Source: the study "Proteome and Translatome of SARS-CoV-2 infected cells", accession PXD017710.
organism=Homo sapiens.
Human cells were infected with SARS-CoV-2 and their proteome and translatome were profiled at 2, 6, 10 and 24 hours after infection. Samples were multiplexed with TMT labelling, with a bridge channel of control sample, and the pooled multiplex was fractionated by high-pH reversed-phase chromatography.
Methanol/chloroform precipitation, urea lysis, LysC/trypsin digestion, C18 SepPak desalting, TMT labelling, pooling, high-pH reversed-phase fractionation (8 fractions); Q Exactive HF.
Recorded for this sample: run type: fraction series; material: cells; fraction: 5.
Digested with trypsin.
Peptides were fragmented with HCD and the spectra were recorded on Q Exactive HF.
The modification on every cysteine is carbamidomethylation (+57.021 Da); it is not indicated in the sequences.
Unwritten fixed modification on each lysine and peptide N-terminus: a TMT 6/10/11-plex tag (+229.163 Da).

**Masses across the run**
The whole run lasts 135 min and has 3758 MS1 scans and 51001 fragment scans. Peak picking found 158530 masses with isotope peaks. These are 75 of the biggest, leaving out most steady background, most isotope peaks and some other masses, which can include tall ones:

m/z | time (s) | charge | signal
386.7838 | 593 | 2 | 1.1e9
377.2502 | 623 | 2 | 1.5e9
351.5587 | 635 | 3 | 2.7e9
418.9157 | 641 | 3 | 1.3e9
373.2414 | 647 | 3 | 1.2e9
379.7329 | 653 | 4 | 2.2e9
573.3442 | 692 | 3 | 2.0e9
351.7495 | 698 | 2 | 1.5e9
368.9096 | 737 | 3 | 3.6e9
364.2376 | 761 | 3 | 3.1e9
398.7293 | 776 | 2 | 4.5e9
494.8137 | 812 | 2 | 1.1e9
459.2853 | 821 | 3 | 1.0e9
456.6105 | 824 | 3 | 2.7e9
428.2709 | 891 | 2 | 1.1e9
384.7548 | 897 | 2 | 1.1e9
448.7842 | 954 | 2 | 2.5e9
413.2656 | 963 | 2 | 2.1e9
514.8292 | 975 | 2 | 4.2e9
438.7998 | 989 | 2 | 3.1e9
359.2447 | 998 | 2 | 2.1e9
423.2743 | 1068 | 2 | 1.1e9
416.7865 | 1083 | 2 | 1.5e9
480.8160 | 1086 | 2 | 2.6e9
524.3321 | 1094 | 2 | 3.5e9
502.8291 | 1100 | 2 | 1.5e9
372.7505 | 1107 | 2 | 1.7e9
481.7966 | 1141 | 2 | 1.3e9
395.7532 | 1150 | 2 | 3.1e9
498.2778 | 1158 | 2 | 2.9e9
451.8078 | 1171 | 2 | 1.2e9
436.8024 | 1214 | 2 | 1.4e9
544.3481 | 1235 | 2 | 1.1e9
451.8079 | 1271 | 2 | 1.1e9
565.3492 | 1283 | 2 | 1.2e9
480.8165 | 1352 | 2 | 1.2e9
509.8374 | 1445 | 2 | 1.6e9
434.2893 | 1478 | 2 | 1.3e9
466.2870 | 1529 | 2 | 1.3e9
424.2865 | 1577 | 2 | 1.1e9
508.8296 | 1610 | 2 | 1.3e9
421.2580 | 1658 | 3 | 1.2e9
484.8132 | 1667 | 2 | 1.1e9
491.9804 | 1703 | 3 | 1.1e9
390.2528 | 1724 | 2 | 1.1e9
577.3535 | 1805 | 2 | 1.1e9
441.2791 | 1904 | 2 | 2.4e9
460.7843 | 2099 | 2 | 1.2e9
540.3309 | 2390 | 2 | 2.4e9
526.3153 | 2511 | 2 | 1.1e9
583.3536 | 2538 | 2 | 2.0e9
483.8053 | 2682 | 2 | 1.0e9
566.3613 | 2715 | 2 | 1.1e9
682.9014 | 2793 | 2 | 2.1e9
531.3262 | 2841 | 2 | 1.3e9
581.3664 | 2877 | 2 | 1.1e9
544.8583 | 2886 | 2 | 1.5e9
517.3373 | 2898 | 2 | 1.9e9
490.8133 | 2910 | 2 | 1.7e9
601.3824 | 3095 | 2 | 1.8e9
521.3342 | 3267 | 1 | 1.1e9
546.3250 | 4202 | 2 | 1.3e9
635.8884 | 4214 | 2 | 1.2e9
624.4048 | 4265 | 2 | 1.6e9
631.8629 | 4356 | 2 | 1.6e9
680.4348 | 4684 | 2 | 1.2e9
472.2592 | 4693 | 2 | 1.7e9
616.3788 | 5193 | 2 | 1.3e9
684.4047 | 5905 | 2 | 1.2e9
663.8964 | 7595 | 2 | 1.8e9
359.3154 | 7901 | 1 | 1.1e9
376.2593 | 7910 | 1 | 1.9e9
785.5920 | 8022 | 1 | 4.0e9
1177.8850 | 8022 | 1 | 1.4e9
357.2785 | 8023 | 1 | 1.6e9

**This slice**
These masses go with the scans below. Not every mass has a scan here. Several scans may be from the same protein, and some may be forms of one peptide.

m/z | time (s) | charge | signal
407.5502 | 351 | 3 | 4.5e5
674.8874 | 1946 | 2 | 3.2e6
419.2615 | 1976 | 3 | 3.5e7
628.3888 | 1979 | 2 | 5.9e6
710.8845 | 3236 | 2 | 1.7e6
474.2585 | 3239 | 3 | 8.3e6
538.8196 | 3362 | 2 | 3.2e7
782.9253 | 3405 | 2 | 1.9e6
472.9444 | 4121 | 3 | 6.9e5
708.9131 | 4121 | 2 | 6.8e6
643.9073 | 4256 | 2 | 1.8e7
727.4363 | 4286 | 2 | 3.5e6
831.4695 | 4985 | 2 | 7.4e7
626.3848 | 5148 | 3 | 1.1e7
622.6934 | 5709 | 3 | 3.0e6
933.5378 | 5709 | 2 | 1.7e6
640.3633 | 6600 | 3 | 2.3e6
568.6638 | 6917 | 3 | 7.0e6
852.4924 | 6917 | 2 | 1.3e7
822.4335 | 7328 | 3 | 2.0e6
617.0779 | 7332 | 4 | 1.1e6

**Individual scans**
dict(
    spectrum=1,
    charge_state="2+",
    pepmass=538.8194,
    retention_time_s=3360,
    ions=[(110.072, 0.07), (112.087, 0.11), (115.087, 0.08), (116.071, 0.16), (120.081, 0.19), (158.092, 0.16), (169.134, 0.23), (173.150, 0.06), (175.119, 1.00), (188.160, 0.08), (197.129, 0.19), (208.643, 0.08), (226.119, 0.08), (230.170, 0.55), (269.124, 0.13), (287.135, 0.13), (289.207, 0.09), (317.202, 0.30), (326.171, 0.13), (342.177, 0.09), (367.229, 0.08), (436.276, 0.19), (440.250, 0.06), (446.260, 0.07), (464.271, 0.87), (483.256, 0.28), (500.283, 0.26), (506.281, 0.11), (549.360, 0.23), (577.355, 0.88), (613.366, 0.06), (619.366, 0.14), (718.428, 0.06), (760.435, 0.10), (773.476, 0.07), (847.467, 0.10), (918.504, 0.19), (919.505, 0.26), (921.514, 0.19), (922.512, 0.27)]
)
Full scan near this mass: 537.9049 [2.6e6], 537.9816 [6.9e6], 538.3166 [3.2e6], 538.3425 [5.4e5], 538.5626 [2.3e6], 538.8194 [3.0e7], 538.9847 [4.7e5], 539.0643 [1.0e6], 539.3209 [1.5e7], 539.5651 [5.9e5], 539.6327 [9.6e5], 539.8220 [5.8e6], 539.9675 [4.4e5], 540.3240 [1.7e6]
Ion assignments:
immonium R-NH3 112.087
immonium F 120.081
y1-NH3 158.092
internal-PV-CO 169.134
y1 175.119
internal-PV 197.129
whole tag 230.170
y2-NH3 287.135
a1 289.207
b1 317.202
internal-PVE 326.171
a2 436.276
b2-H2O 446.260
b2 464.271
y4-NH3 483.256
y4 500.283
a3 549.360
b3 577.355
y5 613.366
y6 760.435
b5 773.476
Peptide call: SFIPVER - near certain
From: Acyl-coenzyme A thioesterase 1 (ACOT1, Q86TX2) (or a close relative)

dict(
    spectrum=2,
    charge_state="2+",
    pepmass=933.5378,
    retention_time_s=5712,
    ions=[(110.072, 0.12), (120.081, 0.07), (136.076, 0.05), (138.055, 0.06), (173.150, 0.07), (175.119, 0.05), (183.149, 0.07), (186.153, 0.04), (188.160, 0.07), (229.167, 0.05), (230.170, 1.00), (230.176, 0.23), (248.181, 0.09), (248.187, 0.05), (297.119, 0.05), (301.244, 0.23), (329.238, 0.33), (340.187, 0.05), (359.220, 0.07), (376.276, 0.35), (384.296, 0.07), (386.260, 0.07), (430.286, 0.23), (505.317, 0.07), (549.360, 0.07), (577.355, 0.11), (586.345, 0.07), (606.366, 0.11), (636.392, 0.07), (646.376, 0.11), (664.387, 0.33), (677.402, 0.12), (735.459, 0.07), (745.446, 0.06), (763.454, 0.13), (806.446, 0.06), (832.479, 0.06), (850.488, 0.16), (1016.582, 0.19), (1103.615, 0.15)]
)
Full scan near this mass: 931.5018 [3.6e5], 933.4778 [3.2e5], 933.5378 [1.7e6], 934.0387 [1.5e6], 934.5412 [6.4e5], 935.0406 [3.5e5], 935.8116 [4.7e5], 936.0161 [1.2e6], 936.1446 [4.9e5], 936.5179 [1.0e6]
Ion assignments:
immonium F 120.081
whole tag 230.170
a1 301.244
b1 329.238
internal-PIE 340.187
y1 376.276
b2 430.286
y2 505.317
a3 549.360
b3 577.355
y3 606.366
a4 636.392
b4-H2O 646.376
b4 664.387
y4 677.402
a5 735.459
b5-H2O 745.446
b5 763.454
y5 806.446
b6-H2O 832.479
b6 850.488
y7 1016.582
y8 1103.615
Peptide call: VTFSVSPIEATEK - near certain
From: Microtubule-associated tumor suppressor 1 (MTUS1, Q9ULD2)

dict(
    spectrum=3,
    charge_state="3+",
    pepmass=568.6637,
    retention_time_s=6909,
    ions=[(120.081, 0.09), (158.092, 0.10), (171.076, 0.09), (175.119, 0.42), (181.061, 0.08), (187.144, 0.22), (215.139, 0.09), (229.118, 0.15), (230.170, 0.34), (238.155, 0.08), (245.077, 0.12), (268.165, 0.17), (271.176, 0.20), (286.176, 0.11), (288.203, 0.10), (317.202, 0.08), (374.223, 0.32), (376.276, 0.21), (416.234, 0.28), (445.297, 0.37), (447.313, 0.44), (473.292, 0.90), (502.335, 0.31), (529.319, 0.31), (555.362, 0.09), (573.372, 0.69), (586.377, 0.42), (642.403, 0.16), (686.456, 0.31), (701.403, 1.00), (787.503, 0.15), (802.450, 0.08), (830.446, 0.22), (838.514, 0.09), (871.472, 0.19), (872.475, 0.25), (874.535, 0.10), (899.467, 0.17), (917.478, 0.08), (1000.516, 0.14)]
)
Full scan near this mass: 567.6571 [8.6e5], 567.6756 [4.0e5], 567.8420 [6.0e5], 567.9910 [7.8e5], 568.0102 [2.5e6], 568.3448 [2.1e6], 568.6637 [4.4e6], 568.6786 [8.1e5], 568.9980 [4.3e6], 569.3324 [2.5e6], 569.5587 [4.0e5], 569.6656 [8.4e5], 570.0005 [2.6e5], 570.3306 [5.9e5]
Ion assignments:
y1-NH3 158.092
y1 175.119
internal-TI-CO 187.144
internal-TI 215.139
internal-LD 229.118
whole tag 230.170
internal-DE 245.077
internal-TIA-H2O 268.165
y2-NH3 271.176
internal-TIA 286.176
y2 288.203
b1 317.202
b2 374.223
a3 445.297
b3 473.292
y4 502.335
y5-H2O 555.362
y5 573.372
b4 586.377
y6 686.456
b5 701.403
y7 787.503
a6 802.450
b6 830.446
y8 874.535
b7-H2O 899.467
b7 917.478
b8-H2O 1000.516
Peptide call: SGVLDESTIATILR - near certain
From: Serine/threonine-protein kinase OSR1 (OXSR1, O95747)

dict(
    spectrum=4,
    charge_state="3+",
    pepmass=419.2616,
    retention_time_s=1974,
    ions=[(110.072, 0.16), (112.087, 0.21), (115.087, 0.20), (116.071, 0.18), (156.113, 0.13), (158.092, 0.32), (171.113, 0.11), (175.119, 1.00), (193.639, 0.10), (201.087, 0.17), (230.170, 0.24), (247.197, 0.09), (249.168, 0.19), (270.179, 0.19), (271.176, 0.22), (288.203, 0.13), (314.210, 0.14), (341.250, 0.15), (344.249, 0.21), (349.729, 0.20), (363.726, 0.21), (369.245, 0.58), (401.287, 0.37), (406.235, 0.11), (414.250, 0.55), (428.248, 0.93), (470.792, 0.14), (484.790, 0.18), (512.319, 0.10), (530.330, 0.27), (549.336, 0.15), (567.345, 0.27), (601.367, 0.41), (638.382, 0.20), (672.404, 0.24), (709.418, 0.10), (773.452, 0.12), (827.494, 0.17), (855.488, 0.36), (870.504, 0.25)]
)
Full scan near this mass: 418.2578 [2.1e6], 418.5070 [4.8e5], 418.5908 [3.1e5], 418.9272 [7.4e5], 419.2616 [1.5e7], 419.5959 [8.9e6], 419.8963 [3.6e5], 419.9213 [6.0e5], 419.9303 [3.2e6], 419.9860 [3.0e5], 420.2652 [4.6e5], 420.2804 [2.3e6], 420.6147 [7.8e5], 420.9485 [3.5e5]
Ion assignments:
immonium R-NH3 112.087
y1-NH3 158.092
y1 175.119
b1^2 193.639
internal-AE 201.087
whole tag 230.170
y2-NH3 271.176
y2 288.203
b5^2 363.726
y3 401.287
b6^2 428.248
b7^2 484.790
y4-H2O 512.319
y4 530.330
b3-NH3 567.345
y5 601.367
b4-NH3 638.382
y6 672.404
b5-NH3 709.418
y7 773.452
a6 827.494
b6 855.488
y8 870.504
Peptide call: RPTAAELLR - near certain
From: Serine/threonine-protein kinase OSR1 (OXSR1, O95747)

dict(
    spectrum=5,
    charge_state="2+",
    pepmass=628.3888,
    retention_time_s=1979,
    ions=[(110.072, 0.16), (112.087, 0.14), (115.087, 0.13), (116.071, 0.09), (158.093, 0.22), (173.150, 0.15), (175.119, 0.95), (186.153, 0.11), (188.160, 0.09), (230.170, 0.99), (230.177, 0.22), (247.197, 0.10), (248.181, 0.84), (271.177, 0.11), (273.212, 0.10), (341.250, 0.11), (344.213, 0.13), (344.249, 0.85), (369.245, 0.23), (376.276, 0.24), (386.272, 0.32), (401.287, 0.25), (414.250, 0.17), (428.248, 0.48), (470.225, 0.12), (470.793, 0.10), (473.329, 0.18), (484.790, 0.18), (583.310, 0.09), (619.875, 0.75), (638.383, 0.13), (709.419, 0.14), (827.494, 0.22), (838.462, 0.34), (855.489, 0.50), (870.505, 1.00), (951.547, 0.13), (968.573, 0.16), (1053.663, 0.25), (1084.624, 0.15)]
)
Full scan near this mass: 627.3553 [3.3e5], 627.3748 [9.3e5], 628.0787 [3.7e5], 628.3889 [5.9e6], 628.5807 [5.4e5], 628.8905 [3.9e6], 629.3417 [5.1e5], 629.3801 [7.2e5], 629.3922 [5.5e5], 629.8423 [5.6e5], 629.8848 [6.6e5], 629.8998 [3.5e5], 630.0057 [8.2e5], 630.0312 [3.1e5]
Same neutral mass as scan 4, at another charge and at about the same time. Recurring here: scan 4's b6, b6^2, b7^2, y1, y3 and y8.
Ion assignments:
immonium R-NH3 112.087
y1-NH3 158.093
y1 175.119
whole tag 230.170
y2-NH3 271.177
b1 386.272
y3 401.287
b6^2 428.248
internal-PTAAE 470.225
b7^2 484.790
internal-PTAAEL 583.310
prec-NH3^2 619.875
b4-NH3 638.383
b5-NH3 709.419
a6 827.494
b6-NH3 838.462
b6 855.489
y8 870.505
b7-NH3 951.547
b7 968.573
Peptide call: RPTAAELLR - near certain
From: Serine/threonine-protein kinase OSR1 (OXSR1, O95747)

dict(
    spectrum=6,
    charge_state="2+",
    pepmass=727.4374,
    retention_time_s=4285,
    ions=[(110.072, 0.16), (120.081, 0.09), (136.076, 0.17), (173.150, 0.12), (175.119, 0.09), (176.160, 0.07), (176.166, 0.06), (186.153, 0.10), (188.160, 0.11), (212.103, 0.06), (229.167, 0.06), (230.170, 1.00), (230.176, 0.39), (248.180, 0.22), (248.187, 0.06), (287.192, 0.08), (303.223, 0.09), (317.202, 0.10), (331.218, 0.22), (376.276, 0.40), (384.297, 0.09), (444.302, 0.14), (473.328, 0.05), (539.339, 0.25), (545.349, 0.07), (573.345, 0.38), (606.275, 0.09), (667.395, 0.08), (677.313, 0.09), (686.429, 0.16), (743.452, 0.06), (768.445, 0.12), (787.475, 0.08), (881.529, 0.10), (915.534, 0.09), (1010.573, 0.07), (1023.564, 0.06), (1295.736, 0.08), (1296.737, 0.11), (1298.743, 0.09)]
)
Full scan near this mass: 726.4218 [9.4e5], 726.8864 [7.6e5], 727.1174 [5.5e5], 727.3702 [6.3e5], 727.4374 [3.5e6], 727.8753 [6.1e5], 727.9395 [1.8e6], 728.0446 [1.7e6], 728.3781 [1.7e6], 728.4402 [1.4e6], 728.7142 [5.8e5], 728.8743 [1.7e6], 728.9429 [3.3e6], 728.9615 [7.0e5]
Ion assignments:
immonium Y 136.076
whole tag 230.170
a1 303.223
b1 331.218
y1 376.276
b2 444.302
y2 539.339
a3 545.349
b3 573.345
y3 667.395
b4 686.429
y4 768.445
b5 787.475
y5 881.529
b6 915.534
y6 1010.573
Peptide call: TLELTQYK - near certain
From: Microtubule-associated tumor suppressor 1 (MTUS1, Q9ULD2)

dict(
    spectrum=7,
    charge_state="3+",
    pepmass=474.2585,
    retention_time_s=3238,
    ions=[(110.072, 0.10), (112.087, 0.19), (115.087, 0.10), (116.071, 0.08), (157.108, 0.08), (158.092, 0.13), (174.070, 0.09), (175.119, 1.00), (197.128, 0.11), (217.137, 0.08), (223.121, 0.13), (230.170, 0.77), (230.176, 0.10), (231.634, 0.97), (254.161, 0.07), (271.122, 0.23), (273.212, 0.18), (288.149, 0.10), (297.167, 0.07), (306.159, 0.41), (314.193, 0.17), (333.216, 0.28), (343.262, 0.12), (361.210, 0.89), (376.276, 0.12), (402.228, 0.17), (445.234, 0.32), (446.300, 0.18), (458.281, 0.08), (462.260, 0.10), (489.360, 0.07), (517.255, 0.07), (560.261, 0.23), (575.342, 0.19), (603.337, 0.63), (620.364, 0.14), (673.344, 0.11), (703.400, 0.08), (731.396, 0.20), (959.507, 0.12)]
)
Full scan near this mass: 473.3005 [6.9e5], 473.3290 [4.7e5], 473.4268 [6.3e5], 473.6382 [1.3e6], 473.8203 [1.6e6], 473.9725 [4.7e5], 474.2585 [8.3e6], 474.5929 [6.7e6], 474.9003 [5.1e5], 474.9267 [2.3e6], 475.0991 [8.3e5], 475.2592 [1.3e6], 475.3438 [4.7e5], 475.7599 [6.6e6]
Ion assignments:
immonium R-NH3 112.087
y1-H2O 157.108
y1-NH3 158.092
y1 175.119
y3-NH3^2 223.121
whole tag 230.170
y3^2 231.634
internal-MR 288.149
y2-NH3 314.193
a1 333.216
b1 361.210
y3-NH3 445.234
a2 446.300
y3 462.260
y4-NH3 560.261
a3 575.342
b3 603.337
y5-NH3 673.344
a4 703.400
b4 731.396
b6 959.507
Peptide call: MLEQLDMRR - near certain
From: ATP-dependent RNA helicase DDX39A (DDX39A, O00148) (or a close relative)

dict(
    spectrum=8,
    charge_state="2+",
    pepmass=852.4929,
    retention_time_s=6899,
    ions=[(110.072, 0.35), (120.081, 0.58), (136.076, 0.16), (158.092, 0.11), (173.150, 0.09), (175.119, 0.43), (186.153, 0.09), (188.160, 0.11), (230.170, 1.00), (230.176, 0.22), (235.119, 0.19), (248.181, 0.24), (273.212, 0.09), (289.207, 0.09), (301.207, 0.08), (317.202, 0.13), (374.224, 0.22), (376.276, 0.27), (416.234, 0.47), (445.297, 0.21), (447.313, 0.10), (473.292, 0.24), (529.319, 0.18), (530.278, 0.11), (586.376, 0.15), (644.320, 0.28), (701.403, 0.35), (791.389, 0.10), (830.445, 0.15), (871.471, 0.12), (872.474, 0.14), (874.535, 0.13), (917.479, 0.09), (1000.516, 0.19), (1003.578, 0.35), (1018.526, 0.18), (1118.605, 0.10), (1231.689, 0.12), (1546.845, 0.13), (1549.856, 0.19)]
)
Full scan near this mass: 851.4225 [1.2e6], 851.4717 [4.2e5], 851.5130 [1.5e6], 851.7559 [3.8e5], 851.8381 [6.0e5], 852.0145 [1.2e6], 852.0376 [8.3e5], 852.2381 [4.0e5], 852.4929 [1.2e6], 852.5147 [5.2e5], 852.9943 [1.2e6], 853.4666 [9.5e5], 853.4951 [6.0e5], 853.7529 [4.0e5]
Same neutral mass as scan 3, at another charge and at about the same time. Recurring here: scan 3's b2, b3, b4, b5, b6, b7, y1 and y8.
Ion assignments:
y1-NH3 158.092
y1 175.119
whole tag 230.170
a1 289.207
b1 317.202
b2 374.224
a3 445.297
b3 473.292
b4 586.376
b5 701.403
b6 830.445
y8 874.535
b7 917.479
b8-H2O 1000.516
y9 1003.578
b8 1018.526
y10 1118.605
y11 1231.689
Peptide call: SGVLDESTIATILR - near certain
From: Serine/threonine-protein kinase OSR1 (OXSR1, O95747)

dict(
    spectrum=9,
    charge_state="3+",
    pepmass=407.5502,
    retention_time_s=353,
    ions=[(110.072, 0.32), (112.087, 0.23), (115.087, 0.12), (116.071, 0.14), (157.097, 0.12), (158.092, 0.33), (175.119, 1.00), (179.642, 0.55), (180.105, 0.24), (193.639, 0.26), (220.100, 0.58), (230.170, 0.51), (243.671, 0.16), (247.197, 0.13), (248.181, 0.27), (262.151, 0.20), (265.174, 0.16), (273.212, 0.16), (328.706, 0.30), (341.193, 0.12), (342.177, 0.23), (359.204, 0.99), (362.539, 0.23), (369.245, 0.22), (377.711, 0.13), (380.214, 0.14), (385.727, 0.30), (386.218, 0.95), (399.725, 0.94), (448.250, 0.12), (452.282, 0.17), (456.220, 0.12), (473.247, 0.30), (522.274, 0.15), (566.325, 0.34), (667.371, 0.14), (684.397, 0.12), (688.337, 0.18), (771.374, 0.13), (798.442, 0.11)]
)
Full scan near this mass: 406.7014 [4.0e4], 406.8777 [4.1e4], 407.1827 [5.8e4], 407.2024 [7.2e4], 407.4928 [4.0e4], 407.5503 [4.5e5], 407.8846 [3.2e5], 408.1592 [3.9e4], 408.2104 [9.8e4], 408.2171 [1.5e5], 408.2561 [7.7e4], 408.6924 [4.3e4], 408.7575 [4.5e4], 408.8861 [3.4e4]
Ion assignments:
immonium R-NH3 112.087
y1-NH3 158.092
y1 175.119
y3^2 180.105
b1^2 193.639
whole tag 230.170
y2 262.151
y3-H2O 341.193
y3-NH3 342.177
y3 359.204
prec-CH4SO^3 386.218
y4-NH3 456.220
y4 473.247
b4-CH4SO 684.397
y6 688.337
y7-CH4SO 771.374
b5-CH4SO 798.442
Peptide call: RM[+15.9949]NTNPSR - near certain
From: Large ribosomal subunit protein uL13 (RPL13A, P40429)

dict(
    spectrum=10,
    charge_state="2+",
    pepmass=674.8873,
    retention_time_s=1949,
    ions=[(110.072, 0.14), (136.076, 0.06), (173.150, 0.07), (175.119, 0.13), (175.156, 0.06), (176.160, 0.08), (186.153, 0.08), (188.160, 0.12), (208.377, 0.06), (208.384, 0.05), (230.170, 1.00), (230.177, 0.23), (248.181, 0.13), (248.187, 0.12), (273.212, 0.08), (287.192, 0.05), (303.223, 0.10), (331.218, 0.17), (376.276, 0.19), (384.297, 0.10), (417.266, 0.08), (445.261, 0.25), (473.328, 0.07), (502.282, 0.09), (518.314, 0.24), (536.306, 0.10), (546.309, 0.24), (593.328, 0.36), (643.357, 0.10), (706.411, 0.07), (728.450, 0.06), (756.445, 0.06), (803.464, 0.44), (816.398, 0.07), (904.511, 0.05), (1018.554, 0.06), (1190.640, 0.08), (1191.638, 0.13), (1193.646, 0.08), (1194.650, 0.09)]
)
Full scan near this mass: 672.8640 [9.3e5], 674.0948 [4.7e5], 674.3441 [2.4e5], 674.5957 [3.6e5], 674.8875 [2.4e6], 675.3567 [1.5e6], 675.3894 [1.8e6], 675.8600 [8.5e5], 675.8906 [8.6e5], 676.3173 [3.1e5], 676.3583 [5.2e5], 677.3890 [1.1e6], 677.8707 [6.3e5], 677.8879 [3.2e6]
Ion assignments:
whole tag 230.170
a1 303.223
b1 331.218
y1 376.276
a2 417.266
b2 445.261
a3 518.314
y2 536.306
b3 546.309
y3 593.328
b4 643.357
y4 706.411
a5 728.450
b5 756.445
y5 803.464
y6 904.511
y7 1018.554
Peptide call: TNTPIGCK - near certain
From: Microtubule-associated tumor suppressor 1 (MTUS1, Q9ULD2)

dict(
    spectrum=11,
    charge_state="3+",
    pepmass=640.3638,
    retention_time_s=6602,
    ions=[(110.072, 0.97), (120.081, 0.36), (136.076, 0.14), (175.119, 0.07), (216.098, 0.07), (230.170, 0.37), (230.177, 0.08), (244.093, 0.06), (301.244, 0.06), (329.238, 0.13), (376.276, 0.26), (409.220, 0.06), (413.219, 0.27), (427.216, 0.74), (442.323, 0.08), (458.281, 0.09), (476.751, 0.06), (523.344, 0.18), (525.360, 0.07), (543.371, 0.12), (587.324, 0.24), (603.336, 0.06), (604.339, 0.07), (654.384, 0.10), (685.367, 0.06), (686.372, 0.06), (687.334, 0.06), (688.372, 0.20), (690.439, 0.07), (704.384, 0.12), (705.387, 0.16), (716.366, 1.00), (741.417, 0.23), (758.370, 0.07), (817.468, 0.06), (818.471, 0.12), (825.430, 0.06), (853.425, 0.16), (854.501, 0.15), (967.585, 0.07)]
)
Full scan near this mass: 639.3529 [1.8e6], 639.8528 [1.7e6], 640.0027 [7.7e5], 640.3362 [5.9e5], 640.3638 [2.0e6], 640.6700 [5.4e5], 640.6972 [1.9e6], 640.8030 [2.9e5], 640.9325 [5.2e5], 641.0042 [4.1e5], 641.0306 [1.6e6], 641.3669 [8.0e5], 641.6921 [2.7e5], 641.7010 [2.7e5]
Ion assignments:
immonium H 110.072
immonium F 120.081
whole tag 230.170
a1 301.244
b1 329.238
y1 376.276
b5^2 427.216
b2 458.281
b6^2 476.751
y2 523.344
b3 587.324
y3 654.384
a4 688.372
b4 716.366
y4 741.417
a5 825.430
b5 853.425
y5 854.501
y6 967.585
Peptide call: VEEEHVILSMFK - near certain
From: Iron-responsive element-binding protein 2 (IREB2, P48200)
Probably mixed in: VITFANQDDYISFR (3+, m/z 640.00): y1 175.119, y3 409.220, b2 442.323, b3 543.371, y5 685.367, b4 690.439

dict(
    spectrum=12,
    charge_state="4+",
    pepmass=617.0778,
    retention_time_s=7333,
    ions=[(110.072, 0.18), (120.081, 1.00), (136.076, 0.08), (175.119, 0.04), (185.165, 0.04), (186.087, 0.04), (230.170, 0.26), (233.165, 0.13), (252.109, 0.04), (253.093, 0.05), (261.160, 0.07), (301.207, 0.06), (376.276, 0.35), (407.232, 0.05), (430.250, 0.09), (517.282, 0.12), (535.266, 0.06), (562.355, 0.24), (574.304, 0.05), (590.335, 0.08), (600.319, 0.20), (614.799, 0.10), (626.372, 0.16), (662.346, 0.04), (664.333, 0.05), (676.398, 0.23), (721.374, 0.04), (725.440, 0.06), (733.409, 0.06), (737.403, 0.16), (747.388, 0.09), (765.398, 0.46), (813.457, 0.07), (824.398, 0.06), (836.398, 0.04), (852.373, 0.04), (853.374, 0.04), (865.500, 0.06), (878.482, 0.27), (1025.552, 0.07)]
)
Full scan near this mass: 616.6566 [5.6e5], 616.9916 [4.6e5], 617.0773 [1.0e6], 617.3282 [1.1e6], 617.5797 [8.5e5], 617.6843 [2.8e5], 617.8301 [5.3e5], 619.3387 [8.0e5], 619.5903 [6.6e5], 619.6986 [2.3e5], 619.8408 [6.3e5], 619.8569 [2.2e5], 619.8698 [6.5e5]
Ion assignments:
immonium H 110.072
immonium F 120.081
internal-GQ 186.087
whole tag 230.170
internal-FL-CO 233.165
internal-HN 252.109
internal-DH 253.093
internal-FL 261.160
b1 301.207
y1 376.276
y4^2 407.232
b2 430.250
b3 517.282
y2 562.355
b4-H2O 600.319
y8^2 614.799
y9^2 664.333
y3 676.398
a5 737.403
b5-H2O 747.388
b5 765.398
y4 813.457
b6 878.482
b7 1025.552
Peptide call: AESTFLFLVGQDDHNWK - near certain
From: Acyl-coenzyme A thioesterase 1 (ACOT1, Q86TX2) (or a close relative)

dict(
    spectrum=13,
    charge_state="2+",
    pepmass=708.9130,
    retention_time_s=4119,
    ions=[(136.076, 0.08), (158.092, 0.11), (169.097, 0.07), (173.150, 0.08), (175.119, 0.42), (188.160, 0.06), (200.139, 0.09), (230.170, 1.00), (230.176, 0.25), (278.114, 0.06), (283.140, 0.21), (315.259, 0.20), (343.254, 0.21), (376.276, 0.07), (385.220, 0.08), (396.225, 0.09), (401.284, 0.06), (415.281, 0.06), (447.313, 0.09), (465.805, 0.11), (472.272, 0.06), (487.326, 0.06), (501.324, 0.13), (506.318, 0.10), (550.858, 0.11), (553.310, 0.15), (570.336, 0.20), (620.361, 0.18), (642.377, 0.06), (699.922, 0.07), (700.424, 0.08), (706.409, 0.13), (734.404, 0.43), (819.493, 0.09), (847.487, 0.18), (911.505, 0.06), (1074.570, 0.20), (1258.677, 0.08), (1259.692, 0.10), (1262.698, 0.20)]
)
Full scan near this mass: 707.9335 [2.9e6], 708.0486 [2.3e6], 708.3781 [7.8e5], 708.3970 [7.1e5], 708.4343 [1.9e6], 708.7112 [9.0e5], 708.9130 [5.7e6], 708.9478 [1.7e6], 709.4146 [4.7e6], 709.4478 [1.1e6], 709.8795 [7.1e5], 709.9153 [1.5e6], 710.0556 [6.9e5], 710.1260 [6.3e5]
Ion assignments:
immonium Y 136.076
y1-NH3 158.092
internal-PA 169.097
y1 175.119
whole tag 230.170
internal-YN 278.114
internal-PAN 283.140
a1 315.259
b1 343.254
y3-NH3 385.220
internal-NIPA 396.225
b2 506.318
y5-NH3 553.310
y5 570.336
b3 620.361
a4 706.409
b4 734.404
a5 819.493
b5 847.487
y8 911.505
y9 1074.570
Peptide call: IYNNIPANLR - near certain
From: ATP-dependent clpX-like chaperone, mitochondrial (CLPX, O76031)

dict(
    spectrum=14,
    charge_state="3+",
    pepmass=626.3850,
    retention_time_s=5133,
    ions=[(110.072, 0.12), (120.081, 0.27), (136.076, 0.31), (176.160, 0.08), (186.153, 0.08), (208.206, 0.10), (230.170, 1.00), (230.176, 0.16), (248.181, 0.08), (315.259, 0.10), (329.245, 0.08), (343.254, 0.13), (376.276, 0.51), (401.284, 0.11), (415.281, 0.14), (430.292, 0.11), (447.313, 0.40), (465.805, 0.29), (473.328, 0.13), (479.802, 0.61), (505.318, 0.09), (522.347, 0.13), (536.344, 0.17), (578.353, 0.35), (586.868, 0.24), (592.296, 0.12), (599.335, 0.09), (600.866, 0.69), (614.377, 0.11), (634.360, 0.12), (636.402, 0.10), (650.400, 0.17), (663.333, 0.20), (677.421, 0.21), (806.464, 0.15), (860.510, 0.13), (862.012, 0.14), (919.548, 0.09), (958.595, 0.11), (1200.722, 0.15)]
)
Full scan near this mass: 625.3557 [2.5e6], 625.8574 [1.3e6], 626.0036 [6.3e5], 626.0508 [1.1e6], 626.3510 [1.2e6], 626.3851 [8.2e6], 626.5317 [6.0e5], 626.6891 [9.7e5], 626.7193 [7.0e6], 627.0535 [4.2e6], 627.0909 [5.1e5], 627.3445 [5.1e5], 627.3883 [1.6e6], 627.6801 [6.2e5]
Ion assignments:
whole tag 230.170
a1 315.259
b1 343.254
y1 376.276
b3^2 415.281
y2 447.313
b4^2 479.802
b5^2 536.344
y3 578.353
b6^2 600.866
b7^2 650.400
y4 677.421
y5 806.464
y6 919.548
b4 958.595
b6 1200.722
Peptide call: LKEEIEVMAK - near certain
From: CAAX prenyl protease 1 homolog (ZMPSTE24, O75844)

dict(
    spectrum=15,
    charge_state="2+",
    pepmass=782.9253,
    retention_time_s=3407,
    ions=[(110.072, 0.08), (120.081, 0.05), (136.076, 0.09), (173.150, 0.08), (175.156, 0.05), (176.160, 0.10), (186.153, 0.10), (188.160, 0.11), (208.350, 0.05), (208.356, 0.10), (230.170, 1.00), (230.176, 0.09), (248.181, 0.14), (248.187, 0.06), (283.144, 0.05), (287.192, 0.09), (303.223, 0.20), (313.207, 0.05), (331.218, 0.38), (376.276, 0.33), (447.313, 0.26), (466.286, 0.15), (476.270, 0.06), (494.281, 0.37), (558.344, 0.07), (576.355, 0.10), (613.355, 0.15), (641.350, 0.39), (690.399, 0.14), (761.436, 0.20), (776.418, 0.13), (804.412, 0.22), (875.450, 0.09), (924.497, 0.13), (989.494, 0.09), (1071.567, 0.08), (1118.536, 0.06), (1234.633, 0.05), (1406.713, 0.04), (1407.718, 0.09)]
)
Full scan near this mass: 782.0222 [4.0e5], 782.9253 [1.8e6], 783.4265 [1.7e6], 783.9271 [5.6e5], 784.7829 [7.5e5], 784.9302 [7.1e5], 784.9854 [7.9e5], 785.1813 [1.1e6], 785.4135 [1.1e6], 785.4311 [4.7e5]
Ion assignments:
immonium F 120.081
immonium Y 136.076
whole tag 230.170
a1 303.223
b1 331.218
y1 376.276
y2 447.313
a2 466.286
b2-H2O 476.270
b2 494.281
y3-H2O 558.344
y3 576.355
a3 613.355
b3 641.350
y4 690.399
y5 761.436
a4 776.418
b4 804.412
b5 875.450
y6 924.497
b6 989.494
y7 1071.567
b7 1118.536
y8 1234.633
Peptide call: TYFYANEAK - near certain
From: Proline dehydrogenase 1, mitochondrial (PRODH, O43272)

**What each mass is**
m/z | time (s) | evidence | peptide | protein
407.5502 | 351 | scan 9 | RM[+15.9949]NTNPSR | RPL13A
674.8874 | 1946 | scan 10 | TNTPIGCK | MTUS1
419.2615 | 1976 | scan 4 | RPTAAELLR | OXSR1
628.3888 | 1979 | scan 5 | RPTAAELLR | OXSR1
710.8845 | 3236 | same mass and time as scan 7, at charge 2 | MLEQLDMRR | DDX39A (or a close relative)
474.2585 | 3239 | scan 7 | MLEQLDMRR | DDX39A (or a close relative)
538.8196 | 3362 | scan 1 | SFIPVER | ACOT1 (or a close relative)
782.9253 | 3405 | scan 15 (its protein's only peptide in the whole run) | TYFYANEAK | PRODH (rests on one peptide)
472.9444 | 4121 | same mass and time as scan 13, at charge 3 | IYNNIPANLR | CLPX
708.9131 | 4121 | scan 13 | IYNNIPANLR | CLPX
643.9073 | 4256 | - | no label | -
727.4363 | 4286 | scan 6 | TLELTQYK | MTUS1
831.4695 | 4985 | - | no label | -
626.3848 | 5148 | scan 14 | LKEEIEVMAK | ZMPSTE24
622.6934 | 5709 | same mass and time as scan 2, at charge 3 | VTFSVSPIEATEK | MTUS1
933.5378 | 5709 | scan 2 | VTFSVSPIEATEK | MTUS1
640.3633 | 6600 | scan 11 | VEEEHVILSMFK | IREB2
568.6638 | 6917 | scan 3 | SGVLDESTIATILR | OXSR1
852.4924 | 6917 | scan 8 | SGVLDESTIATILR | OXSR1
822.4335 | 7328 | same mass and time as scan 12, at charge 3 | AESTFLFLVGQDDHNWK | ACOT1 (or a close relative)
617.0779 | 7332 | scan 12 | AESTFLFLVGQDDHNWK | ACOT1 (or a close relative)

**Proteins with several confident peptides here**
- Scans 1 and 12: 2 peptides of Acyl-coenzyme A thioesterase 1 (ACOT1, Q86TX2). These scans cover residues 307-330 of its 421 residues. Each could also come from a close relative.
- Scans 2, 6 and 10: 3 peptides of Microtubule-associated tumor suppressor 1 (MTUS1, Q9ULD2). These scans cover residues 438-450, 486-493 and 902-909 of its 1270 residues.
- Scans 3, 4, 5 and 8: 2 peptides of Serine/threonine-protein kinase OSR1 (OXSR1, O95747). These scans cover residues 115-128 and 279-287 of its 527 residues.